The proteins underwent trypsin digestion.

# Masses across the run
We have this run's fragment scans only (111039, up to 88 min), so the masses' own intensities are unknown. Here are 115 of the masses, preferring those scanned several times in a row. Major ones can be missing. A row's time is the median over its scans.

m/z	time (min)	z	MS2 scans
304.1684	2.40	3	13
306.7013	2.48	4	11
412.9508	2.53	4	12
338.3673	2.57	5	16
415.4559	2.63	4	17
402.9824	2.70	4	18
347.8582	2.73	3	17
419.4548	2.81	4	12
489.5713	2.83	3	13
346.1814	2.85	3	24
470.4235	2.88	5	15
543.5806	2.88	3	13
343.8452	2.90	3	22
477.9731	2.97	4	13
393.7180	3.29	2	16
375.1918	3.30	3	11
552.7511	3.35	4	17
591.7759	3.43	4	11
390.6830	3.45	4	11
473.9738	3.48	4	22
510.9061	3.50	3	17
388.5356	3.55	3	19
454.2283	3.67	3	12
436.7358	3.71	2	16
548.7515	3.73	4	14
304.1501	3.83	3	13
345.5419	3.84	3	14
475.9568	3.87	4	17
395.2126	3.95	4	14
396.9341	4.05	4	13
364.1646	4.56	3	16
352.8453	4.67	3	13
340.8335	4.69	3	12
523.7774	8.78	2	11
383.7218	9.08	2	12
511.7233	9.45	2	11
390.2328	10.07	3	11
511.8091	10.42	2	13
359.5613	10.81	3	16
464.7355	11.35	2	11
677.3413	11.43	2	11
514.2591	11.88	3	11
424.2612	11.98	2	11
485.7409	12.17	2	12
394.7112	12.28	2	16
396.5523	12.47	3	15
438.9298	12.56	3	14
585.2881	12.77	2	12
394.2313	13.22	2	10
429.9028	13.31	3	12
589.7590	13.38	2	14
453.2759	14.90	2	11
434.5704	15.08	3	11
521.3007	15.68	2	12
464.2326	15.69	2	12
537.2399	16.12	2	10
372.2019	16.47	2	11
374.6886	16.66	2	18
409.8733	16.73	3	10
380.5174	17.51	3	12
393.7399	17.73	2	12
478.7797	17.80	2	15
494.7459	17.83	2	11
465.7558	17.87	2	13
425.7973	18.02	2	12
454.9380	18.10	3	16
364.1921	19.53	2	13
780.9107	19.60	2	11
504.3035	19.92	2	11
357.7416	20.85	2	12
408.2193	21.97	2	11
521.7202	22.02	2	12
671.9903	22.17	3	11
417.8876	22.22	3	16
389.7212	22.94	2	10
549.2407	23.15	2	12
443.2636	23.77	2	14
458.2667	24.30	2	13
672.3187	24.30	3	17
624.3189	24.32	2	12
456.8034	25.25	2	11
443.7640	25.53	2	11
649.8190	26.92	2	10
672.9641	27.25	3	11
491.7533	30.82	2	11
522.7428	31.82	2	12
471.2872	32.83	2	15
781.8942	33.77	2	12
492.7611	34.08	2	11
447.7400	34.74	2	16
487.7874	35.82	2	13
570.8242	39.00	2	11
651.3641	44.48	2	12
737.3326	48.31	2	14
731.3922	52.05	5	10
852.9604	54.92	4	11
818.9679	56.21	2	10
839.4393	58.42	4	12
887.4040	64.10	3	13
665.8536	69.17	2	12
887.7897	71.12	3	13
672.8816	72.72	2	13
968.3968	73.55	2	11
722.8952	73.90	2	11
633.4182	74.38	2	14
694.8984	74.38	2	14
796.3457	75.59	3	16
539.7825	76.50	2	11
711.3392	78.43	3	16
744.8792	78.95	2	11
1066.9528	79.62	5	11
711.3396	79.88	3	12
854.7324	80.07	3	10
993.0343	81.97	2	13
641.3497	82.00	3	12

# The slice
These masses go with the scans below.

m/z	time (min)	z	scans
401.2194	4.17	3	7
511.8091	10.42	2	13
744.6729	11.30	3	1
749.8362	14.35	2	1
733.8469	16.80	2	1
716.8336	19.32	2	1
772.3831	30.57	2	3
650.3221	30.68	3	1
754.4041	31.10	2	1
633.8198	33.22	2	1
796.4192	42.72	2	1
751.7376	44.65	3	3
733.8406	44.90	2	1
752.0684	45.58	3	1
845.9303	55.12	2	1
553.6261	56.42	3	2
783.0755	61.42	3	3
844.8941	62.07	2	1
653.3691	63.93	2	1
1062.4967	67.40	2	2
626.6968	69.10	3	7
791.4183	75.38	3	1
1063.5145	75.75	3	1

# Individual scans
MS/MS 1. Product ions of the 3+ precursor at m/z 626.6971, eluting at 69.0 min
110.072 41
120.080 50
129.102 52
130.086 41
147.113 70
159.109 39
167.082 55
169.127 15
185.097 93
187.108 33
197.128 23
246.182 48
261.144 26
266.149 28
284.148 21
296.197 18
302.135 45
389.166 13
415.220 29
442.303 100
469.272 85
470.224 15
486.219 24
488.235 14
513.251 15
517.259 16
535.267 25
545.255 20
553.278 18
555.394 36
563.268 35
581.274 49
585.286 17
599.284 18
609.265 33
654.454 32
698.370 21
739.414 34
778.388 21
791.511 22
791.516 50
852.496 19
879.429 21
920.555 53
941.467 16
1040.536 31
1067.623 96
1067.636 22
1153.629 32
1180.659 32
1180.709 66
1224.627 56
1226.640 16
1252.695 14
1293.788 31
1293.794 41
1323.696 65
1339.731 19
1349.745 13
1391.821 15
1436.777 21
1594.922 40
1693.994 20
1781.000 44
Peaks accounted for: y1 147.113 | y2 246.182 | y4 442.303 | y6 654.454 | y7 791.516 | y8 920.555 | y9 1067.623 | y10 1180.709 | y11 1293.794 | y14 1594.922 | y15 1693.994 | b5 486.219 | b6 585.286 | b7 698.370 | b11 1224.627 | b12 1323.696 | b13 1436.777 | y1-H2O 129.102 | y1-NH3 130.086 | b2-H2O 167.082 | b3-H2O 266.149 | internal-SV 187.108 | internal-PV 197.128 | internal-PVV 296.197 | internal-VSD 302.135 | internal-SVSD 389.166 | internal-SDVL 415.220 | imm H 110.072 | imm F 120.080
Assignment: PSVSDVLLFEHVLPVVK, probability 0.99

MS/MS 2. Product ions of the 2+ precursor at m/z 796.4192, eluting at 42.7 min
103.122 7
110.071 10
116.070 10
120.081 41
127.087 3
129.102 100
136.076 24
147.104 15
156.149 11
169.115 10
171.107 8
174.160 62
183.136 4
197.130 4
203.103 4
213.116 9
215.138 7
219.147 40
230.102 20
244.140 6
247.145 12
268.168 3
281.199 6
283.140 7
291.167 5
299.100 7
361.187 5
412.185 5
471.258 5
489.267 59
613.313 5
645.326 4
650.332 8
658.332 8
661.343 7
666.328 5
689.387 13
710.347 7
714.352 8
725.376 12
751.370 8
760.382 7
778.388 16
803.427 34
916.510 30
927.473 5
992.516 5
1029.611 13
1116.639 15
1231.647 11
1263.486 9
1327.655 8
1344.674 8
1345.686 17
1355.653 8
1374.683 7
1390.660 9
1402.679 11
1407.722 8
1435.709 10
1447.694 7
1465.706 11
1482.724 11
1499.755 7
Peaks accounted for: y3 291.167 | y5 489.267 | y7 689.387 | y8 803.427 | y9 916.510 | y10 1029.611 | y11 1116.639 | y12 1231.647 | y13 1345.686 | b2 247.145 | b3 361.187 | y1-H2O 129.102 | y5-H2O 471.258 | a2 219.147 | imm F 120.081
Assignment: FVNDSLINSLPTGSK, probability 0.99

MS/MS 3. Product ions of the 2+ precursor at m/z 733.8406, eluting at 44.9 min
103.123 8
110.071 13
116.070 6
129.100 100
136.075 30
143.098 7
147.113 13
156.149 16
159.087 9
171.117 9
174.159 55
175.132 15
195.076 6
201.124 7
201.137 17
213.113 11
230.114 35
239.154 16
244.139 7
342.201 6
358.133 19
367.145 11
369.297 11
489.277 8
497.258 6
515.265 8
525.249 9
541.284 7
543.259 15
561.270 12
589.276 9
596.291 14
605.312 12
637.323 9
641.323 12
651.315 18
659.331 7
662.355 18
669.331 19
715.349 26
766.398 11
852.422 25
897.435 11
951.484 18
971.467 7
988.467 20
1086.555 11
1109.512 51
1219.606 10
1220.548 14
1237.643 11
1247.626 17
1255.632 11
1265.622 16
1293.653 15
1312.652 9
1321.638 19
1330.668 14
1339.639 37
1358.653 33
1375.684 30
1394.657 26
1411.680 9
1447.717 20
Peaks accounted for: y1 147.113 | y5 596.291 | y7 766.398 | y8 897.435 | y10 1109.512 | b2 230.114 | y11-NH3 1220.548
Assignment: TQQPDMGLGNMFK, probability 0.90

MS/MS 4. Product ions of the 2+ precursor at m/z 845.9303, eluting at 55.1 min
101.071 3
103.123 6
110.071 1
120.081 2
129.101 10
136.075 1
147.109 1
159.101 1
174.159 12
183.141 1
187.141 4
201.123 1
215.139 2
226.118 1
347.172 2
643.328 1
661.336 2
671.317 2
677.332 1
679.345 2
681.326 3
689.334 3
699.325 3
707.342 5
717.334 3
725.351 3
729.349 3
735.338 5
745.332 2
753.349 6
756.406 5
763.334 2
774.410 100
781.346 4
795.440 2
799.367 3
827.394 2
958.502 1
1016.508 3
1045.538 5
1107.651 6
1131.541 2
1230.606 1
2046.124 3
Peaks accounted for: y6 677.332 | y9 1016.508 | y10 1131.541 | y11 1230.606 | b3 347.172 | y1-H2O 129.101 | imm Q 101.071 | imm F 120.081
Assignment: FAQLVDPELAAWSDK at M+1, probability 0.85

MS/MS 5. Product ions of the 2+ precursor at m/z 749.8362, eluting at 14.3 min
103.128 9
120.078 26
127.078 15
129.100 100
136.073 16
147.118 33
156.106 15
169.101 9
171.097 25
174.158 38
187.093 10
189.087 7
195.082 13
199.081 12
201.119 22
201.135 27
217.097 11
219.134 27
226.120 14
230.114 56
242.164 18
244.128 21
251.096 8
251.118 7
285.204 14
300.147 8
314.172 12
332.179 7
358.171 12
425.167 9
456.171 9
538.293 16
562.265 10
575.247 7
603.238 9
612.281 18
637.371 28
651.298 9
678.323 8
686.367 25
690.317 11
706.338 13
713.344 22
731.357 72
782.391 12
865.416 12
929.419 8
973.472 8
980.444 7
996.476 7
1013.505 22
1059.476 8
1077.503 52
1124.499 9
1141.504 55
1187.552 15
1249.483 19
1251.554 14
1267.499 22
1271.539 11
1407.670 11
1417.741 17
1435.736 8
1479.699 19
Compared with scan 3, this peptide measures about 31.99 Da heavier. The peaks in common include that scan's b2. Moved by the same mass: scan 3's y8 to 929.419, y10 to 1141.504.
Peaks accounted for: y5 612.281 | y7 782.391 | y8 929.419 | y10 1141.504 | b2 230.114 | b3 358.171 | y10-CH4SO 1077.503 | y11-H2O 1251.554 | y12-H2O++ 690.317 | imm F 120.078
Assignment: TQQPDM(ox)GLGNM(ox)FK, probability 0.80

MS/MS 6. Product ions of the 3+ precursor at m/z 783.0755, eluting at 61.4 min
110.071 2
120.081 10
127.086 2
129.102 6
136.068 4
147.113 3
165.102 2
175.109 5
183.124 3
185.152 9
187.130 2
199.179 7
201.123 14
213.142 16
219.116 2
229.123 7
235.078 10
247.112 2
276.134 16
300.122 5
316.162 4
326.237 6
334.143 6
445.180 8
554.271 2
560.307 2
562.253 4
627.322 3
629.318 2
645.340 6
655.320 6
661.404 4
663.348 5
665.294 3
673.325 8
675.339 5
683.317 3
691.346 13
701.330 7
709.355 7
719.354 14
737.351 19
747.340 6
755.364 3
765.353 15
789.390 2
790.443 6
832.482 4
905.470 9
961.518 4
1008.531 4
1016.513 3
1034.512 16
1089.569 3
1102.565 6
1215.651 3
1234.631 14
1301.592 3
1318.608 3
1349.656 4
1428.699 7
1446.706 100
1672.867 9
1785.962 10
Peaks accounted for: y1 147.113 | y6 661.404 | y7 790.443 | y8 905.470 | y9 1034.512 | y11 1234.631 | y12 1349.656 | y13 1446.706 | y15 1672.867 | y16 1785.962 | b2 229.123 | b5 562.253 | b6 675.339 | y1-H2O 129.102 | y9-H2O 1016.513 | y13-H2O 1428.699 | b4-H2O 445.180 | a2 201.123 | internal-M(ox)V-CO 219.116 | internal-M(ox)V 247.112 | internal-PDS 300.122 | internal-SM(ox)V 334.143
Assignment: DLSM(ox)VILLPDSIEDESTGLRK, probability 0.99

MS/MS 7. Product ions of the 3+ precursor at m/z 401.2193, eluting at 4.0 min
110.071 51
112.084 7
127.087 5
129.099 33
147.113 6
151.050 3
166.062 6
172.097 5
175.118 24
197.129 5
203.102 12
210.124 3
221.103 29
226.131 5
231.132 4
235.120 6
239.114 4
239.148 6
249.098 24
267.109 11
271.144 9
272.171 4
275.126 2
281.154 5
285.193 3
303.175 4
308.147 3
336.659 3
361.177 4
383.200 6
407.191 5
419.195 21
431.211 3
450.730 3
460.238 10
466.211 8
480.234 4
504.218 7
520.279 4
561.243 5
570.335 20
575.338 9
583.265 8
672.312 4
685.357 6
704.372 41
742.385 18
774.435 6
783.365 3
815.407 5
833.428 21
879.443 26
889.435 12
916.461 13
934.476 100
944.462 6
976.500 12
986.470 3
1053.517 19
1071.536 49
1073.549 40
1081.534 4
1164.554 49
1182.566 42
Peaks accounted for: y1 175.118 | y2 303.175 | y5 570.335 | y6 685.357 | y7 742.385 | y8 879.443 | y9 976.500 | y10 1073.549 | y3-NH3 383.200 | y9-NH3++ 480.234 | b6-NH3++ 308.147 | b7-NH3 672.312 | b7-NH3++ 336.659 | internal-PPHGD 504.218 | internal-PPHGDG 561.243 | imm H 110.071
Assignment: KPPHGDGLPQR, probability 0.99

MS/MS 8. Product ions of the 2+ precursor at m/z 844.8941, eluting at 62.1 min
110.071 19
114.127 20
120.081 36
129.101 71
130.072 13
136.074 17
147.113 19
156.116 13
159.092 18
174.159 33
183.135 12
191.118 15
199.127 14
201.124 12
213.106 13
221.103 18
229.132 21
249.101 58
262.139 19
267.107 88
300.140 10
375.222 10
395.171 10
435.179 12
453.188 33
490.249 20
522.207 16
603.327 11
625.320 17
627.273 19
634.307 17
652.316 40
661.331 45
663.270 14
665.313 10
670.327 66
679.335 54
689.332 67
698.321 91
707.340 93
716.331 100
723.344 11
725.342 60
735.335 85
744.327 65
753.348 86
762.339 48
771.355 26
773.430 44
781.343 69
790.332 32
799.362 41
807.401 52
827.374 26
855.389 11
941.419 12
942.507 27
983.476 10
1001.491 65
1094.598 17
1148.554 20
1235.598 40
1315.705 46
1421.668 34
Peaks accounted for: y1 147.113 | y2 262.139 | y3 375.222 | y4 490.249 | y5 603.327 | y8 1001.491 | y9 1148.554 | y10 1235.598 | y11 1421.668 | b2 267.107 | b3 453.188 | y1-H2O 129.101 | y8-H2O 983.476 | y12-NH3++ 771.355 | b2-H2O 249.101 | b3-H2O 435.179 | b4-H2O 522.207 | b12-H2O++ 762.339 | internal-PDWID 627.273 | imm H 110.071 | imm F 120.081 | imm W 159.092
Assignment: EHWSFPDWIDLDK at M+1, probability 0.99

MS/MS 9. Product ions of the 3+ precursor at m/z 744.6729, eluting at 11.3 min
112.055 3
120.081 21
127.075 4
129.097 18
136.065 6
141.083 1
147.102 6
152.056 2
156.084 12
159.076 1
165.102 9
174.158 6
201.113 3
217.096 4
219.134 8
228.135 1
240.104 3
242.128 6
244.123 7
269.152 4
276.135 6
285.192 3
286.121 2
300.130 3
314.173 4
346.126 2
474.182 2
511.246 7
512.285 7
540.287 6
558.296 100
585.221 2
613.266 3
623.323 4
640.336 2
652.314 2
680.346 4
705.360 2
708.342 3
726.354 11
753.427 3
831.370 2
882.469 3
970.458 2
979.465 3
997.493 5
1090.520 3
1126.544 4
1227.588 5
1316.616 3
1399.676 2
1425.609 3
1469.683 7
Peaks accounted for: -
Assignment: none found

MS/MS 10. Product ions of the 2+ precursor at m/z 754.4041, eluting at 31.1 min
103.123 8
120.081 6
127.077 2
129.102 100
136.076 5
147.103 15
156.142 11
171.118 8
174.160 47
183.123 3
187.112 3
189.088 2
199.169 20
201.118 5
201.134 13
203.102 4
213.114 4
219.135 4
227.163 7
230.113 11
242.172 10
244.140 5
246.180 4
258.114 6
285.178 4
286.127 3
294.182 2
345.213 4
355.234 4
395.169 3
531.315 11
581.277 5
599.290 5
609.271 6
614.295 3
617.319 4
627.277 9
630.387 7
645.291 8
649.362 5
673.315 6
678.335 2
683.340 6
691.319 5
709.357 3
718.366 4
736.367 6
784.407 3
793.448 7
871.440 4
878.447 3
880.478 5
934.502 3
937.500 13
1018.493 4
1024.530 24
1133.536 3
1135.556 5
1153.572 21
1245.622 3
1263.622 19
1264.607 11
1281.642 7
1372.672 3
Peaks accounted for: y2 246.180 | y5 531.315 | y6 630.387 | y7 793.448 | y8 880.478 | y9 937.500 | y10 1024.530 | y11 1153.572 | y12 1281.642 | b3 355.234 | y1-H2O 129.102 | y11-H2O 1135.556 | y12-H2O 1263.622 | y12-NH3 1264.607 | imm Y 136.076
Assignment: LLQESGSYVGEVVK, probability 0.99

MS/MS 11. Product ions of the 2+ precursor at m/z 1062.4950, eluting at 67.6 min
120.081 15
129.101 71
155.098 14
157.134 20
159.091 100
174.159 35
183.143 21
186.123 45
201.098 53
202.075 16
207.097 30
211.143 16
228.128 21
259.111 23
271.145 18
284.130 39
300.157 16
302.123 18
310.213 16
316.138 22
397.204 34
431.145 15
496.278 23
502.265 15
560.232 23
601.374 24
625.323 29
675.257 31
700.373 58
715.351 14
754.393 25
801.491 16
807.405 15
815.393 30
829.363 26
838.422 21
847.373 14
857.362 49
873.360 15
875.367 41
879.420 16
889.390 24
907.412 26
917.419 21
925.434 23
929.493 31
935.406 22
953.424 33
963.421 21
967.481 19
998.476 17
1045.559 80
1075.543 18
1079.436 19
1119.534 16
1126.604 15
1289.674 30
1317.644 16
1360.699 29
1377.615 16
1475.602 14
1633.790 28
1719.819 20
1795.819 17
Peaks accounted for: y9 1079.436 | b5 601.374 | b7 801.491 | b9 1045.559 | b11 1289.674 | b15 1719.819 | imm F 120.081 | imm W 159.091
Assignment: KYPIVSIEDPFAEDDWEA, probability 0.90

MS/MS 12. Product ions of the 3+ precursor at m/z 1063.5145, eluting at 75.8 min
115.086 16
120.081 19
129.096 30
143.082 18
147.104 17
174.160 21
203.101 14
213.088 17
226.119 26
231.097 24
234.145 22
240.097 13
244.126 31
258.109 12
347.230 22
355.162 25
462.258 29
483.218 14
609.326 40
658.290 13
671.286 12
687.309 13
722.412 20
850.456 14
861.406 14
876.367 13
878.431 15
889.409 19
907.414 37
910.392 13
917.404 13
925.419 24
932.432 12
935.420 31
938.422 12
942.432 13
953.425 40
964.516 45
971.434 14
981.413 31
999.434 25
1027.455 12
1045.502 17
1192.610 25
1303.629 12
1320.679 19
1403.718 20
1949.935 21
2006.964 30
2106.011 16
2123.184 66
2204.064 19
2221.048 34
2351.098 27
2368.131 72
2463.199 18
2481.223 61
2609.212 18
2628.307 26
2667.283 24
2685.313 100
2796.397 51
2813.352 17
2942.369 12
Peaks accounted for: y2 234.145 | y3 347.230 | y4 462.258 | y5 609.326 | y6 722.412 | y7 850.456 | y8 964.516 | y10 1192.610 | y16 1949.935 | y17 2006.964 | y19 2221.048 | y20 2368.131 | y21 2481.223 | y22 2628.307 | y23 2685.313 | y24 2813.352 | y25 2942.369 | b2 143.082 | b3 244.126 | y20-NH3 2351.098 | y21-H2O 2463.199 | y23-H2O 2667.283 | b3-H2O 226.119 | b4-H2O 355.162 | b5-H2O 483.218 | b7-H2O 687.309 | a2 115.086 | internal-TE-H2O 213.088 | internal-TE 231.097 | internal-EQ-H2O 240.097 | internal-EQ 258.109 | imm F 120.081
Assignment: AATEQGFLFVDGHDFTQEEVNQLFDLSK at M+3, probability 0.98

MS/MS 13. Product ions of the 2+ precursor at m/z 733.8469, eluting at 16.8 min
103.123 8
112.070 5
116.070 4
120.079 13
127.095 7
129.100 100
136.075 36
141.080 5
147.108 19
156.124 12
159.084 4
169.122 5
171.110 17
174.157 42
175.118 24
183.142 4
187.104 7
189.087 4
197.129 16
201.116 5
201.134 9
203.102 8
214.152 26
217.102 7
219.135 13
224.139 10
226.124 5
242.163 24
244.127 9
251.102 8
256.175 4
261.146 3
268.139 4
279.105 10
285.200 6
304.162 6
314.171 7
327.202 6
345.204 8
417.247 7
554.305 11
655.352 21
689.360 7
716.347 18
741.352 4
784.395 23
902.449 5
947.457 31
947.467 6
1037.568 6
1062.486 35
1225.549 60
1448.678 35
Peaks accounted for: y1 175.118 | y2 304.162 | y3 417.247 | y4 554.305 | y5 655.352 | y6 784.395 | y7 947.457 | y8 1062.486 | y9 1225.549 | b2-H2O 224.139 | imm Y 136.075
Assignment: QLYDYETHLER, probability 0.99

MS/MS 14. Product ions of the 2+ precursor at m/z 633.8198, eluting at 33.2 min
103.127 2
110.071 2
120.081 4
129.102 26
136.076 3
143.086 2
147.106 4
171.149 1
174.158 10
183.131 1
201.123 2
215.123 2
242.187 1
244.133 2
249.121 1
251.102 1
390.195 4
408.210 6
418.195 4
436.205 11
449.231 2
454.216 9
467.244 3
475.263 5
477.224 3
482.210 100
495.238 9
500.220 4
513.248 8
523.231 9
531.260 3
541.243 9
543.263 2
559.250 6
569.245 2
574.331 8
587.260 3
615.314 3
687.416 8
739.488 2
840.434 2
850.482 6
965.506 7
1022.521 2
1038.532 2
Peaks accounted for: y4 475.263 | y5 574.331 | y6 687.416 | y7 850.482 | y8 965.506 | imm Y 136.076
Assignment: SDVDYLVSNVR, probability 0.90

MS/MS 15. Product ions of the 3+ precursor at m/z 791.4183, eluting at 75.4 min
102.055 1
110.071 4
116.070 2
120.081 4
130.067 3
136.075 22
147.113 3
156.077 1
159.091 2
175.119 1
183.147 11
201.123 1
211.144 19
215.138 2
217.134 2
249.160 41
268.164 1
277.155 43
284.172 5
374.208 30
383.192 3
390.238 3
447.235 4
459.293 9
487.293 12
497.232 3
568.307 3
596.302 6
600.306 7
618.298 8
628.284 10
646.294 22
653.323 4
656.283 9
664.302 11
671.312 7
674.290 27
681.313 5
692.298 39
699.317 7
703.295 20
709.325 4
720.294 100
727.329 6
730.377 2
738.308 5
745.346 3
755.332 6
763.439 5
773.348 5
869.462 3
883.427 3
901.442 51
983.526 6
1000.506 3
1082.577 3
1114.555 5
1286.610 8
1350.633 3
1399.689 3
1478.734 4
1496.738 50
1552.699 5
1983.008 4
Peaks accounted for: y1 147.113 | y2 284.172 | y3 447.235 | y7 901.442 | y8 1000.506 | y9 1114.555 | y11 1286.610 | y12 1399.689 | y13 1496.738 | y17 1983.008 | b2 277.155 | b3 390.238 | b4 487.293 | b6 763.439 | y7-H2O 883.427 | y13-H2O 1478.734 | a2 249.160 | internal-PLG 268.164 | internal-YIP 374.208 | internal-PLGD 383.192 | internal-PLGDN 497.232 | internal-PLGDNV 596.302 | internal-PDLEYH 755.332 | imm E 102.055 | imm H 110.071 | imm Y 136.075
Assignment: IYIPLYLPLGDNVPDLEYHK, probability 0.90

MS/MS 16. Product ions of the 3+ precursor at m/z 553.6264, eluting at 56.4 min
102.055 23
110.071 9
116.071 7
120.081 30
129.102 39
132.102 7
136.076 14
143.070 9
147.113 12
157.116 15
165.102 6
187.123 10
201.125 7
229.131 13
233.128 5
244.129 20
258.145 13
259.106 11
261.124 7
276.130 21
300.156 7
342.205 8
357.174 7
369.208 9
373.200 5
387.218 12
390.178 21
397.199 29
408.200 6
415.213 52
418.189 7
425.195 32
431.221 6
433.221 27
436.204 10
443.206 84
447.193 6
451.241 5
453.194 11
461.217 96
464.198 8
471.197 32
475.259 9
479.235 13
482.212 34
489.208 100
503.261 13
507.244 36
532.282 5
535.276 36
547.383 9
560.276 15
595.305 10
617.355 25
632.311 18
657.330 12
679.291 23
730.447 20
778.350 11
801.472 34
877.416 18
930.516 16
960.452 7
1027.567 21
Peaks accounted for: y1 147.113 | y5 617.355 | y6 730.447 | y7 801.472 | y8 930.516 | y9 1027.567 | b2 276.130 | b3 390.178 | b4 503.261 | b5 632.311 | y1-H2O 129.102 | y2-H2O 258.145 | b2-NH3 259.106 | internal-AID 300.156 | internal-IDL 342.205 | imm E 102.055 | imm F 120.081
Assignment: FQNLEPEAIDLLEK, probability 0.99

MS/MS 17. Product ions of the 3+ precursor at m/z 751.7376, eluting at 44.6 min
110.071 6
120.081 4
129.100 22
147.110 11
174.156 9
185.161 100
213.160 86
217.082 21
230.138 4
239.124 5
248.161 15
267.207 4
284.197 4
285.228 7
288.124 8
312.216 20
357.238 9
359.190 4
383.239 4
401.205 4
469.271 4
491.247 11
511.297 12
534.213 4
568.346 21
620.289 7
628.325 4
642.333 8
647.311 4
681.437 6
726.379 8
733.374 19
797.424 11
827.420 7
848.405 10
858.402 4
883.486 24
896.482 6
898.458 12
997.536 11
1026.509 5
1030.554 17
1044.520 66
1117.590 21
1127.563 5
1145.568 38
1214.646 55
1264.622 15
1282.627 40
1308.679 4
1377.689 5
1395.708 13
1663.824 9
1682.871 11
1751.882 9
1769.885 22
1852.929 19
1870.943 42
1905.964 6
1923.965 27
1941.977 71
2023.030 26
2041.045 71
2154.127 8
Peaks accounted for: y2 248.161 | y4 491.247 | y5 620.289 | y6 733.374 | y7 848.405 | y9 1044.520 | y10 1145.568 | y11 1282.627 | y12 1395.708 | y15 1682.871 | y16 1769.885 | y17 1870.943 | y18 1941.977 | y19 2041.045 | y20 2154.127 | b2 213.160 | y3-H2O 359.190 | y9-H2O 1026.509 | y10-H2O 1127.563 | y11-H2O 1264.622 | y12-H2O 1377.689 | y16-H2O 1751.882 | y17-H2O 1852.929 | y18-H2O 1923.965 | y19-H2O 2023.030 | internal-LVA 284.197 | imm H 110.071
Assignment: VLVATSSSLLHTPVDLENETK, probability 0.99

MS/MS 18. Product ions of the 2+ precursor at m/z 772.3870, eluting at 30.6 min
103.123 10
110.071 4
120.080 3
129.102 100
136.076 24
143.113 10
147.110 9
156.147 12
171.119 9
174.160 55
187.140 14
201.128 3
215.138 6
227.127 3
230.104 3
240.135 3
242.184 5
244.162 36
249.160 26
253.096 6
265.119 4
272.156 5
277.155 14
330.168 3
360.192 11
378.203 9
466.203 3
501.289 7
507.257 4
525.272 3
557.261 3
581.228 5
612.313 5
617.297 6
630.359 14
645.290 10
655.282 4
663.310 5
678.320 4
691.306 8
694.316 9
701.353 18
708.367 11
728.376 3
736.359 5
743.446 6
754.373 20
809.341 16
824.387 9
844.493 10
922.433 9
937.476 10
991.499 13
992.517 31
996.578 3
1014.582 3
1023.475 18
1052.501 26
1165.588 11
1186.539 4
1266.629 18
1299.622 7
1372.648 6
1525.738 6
Peaks accounted for: y7 824.387 | y8 937.476 | y9 1052.501 | y10 1165.588 | y11 1266.629 | b2 277.155 | b3 378.203 | b11 1299.622 | y1-H2O 129.102 | b3-H2O 360.192 | a2 249.160 | internal-TID 330.168 | internal-DNVH 466.203 | imm H 110.071 | imm Y 136.076
Assignment: IYTIDLDNVHDPK at M+1, probability 0.90

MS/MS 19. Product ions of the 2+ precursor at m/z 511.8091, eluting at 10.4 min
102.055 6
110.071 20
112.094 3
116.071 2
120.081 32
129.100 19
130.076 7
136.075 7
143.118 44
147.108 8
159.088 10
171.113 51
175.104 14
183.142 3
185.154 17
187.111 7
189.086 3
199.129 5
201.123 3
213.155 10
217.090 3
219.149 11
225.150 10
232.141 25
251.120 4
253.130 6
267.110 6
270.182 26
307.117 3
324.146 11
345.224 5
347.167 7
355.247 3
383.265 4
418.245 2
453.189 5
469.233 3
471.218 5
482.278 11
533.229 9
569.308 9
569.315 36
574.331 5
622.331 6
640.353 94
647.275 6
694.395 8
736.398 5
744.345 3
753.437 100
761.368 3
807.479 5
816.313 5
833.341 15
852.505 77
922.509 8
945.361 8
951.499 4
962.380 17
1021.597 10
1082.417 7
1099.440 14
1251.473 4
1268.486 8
Peaks accounted for: y2 232.141 | y3 345.224 | y4 482.278 | y5 569.315 | y6 640.353 | y7 753.437 | y8 852.505 | b2 171.113 | b3 270.182 | b4 383.265 | y8-NH3++ 418.245 | a2 143.118 | imm H 110.071
Assignment: AVVLASHLGR, probability 0.90
Apparently also in the isolation window: VFWHEGENGEDGR (3+), giving y3 347.167 | y5 533.229 | y6 647.275 | y8 833.341 | y9 962.380 | y10 1099.440

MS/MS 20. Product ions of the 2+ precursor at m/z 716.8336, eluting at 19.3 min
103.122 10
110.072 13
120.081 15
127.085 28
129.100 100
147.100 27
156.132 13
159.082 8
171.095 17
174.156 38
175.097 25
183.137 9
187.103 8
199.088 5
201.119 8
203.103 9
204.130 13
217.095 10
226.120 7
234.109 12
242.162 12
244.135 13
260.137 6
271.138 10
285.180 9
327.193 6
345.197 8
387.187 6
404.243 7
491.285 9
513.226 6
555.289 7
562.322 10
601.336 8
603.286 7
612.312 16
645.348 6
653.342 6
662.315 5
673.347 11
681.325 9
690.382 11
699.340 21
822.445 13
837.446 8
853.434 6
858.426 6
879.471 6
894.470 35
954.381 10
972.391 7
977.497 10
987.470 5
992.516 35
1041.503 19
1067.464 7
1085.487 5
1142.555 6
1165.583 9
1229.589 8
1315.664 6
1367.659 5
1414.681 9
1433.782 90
Peaks accounted for: y5 491.285 | y6 562.322 | y7 690.382 | y8 837.446 | y9 894.470 | y10 1041.503 | y11 1142.555 | y12 1229.589 | y7-NH3 673.347 | y12-CH4SO 1165.583 | imm F 120.081
Assignment: AMSTM(ox)GFQASSLGK at M+1, probability 0.98

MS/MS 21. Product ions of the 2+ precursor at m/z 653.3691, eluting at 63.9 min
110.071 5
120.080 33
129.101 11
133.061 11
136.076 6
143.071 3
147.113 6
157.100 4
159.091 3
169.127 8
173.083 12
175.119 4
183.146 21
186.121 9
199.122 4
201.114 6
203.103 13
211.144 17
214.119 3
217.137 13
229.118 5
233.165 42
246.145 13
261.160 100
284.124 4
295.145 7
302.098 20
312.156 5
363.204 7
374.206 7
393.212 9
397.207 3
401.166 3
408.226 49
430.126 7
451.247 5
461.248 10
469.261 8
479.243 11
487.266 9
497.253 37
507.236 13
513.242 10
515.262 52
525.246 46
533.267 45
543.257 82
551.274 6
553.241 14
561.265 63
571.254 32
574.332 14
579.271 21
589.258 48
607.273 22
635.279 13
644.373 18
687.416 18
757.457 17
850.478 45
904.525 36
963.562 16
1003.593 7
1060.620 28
Peaks accounted for: y1 175.119 | y4 461.248 | y5 574.332 | y6 687.416 | y7 850.478 | y8 963.562 | y9 1060.620 | a2 217.137 | imm Y 136.076
Assignment: MLPLYLLTNAR at M+1, probability 0.90

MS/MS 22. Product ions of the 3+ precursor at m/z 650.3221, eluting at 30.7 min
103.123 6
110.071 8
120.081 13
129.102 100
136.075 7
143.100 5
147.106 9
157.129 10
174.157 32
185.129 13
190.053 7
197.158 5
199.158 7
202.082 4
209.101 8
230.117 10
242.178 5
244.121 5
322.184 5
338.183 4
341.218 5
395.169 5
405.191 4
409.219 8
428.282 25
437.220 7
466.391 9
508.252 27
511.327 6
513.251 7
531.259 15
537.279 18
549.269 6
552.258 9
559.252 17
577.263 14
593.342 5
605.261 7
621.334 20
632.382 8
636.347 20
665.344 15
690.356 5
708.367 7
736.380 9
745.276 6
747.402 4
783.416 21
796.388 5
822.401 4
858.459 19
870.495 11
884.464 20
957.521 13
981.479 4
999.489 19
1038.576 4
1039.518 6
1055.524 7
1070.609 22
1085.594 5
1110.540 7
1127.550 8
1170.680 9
Peaks accounted for: y2 338.183 | y3 409.219 | y4 537.279 | y5 636.347 | y6 783.416 | y7 884.464 | y8 999.489 | y9 1127.550 | b2 209.101 | b3 322.184 | b5 508.252 | b6 621.334 | b7 708.367 | y8-H2O 981.479 | b7-H2O 690.356 | a6 593.342 | imm H 110.071 | imm F 120.081 | imm Y 136.075
Assignment: HAIDAISNQDTFVQAYR, probability 0.99

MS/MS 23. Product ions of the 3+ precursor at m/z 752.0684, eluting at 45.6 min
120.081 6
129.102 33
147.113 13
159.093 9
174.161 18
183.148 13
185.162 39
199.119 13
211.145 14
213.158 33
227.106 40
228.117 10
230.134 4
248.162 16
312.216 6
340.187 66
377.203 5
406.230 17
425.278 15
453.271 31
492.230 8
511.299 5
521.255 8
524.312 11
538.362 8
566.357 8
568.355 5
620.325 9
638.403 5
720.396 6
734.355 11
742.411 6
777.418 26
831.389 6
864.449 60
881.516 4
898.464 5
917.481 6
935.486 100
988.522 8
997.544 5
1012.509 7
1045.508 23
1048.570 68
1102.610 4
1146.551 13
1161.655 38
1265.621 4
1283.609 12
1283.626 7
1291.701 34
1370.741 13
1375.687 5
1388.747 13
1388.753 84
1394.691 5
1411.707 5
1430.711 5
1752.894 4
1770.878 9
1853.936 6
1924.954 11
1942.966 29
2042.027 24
Relative to scan 17, the neutral mass is about 0.99 Da heavier. Recurring here: scan 17's b2 and y2. Moved by the same mass: that scan's y4 to 492.230, y6 to 734.355, y9 to 1045.508, y10 to 1146.551, y11 to 1283.609.
Peaks accounted for: y1 147.113 | y2 248.162 | y3 377.203 | y4 492.230 | y6 734.355 | y9 1045.508 | y10 1146.551 | y11 1283.609 | y16 1770.878 | y18 1942.966 | y19 2042.027 | b2 213.158 | y1-H2O 129.102 | y18-H2O 1924.954 | y19-H2O++ 1012.509 | a2 185.162
Assignment: VLVATSSSLLHTPVDLEN(deam)ETK, probability 0.99

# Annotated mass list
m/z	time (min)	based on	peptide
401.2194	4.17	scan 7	KPPHGDGLPQR
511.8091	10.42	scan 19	AVVLASHLGR
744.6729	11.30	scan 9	no label
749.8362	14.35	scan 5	TQQPDM(ox)GLGNM(ox)FK (uncertain)
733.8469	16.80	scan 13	QLYDYETHLER
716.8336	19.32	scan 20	AMSTM(ox)GFQASSLGK at M+1
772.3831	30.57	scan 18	IYTIDLDNVHDPK at M+1
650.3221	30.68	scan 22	HAIDAISNQDTFVQAYR
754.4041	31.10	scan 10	LLQESGSYVGEVVK
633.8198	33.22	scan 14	SDVDYLVSNVR
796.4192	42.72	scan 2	FVNDSLINSLPTGSK
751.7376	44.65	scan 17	VLVATSSSLLHTPVDLENETK
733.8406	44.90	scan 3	TQQPDMGLGNMFK
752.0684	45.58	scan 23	VLVATSSSLLHTPVDLEN(deam)ETK
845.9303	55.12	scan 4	FAQLVDPELAAWSDK at M+1
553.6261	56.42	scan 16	FQNLEPEAIDLLEK
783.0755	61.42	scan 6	DLSM(ox)VILLPDSIEDESTGLRK
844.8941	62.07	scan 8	EHWSFPDWIDLDK at M+1
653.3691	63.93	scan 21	MLPLYLLTNAR at M+1
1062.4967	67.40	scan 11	KYPIVSIEDPFAEDDWEA
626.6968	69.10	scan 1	PSVSDVLLFEHVLPVVK
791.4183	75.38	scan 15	IYIPLYLPLGDNVPDLEYHK
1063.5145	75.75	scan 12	AATEQGFLFVDGHDFTQEEVNQLFDLSK at M+3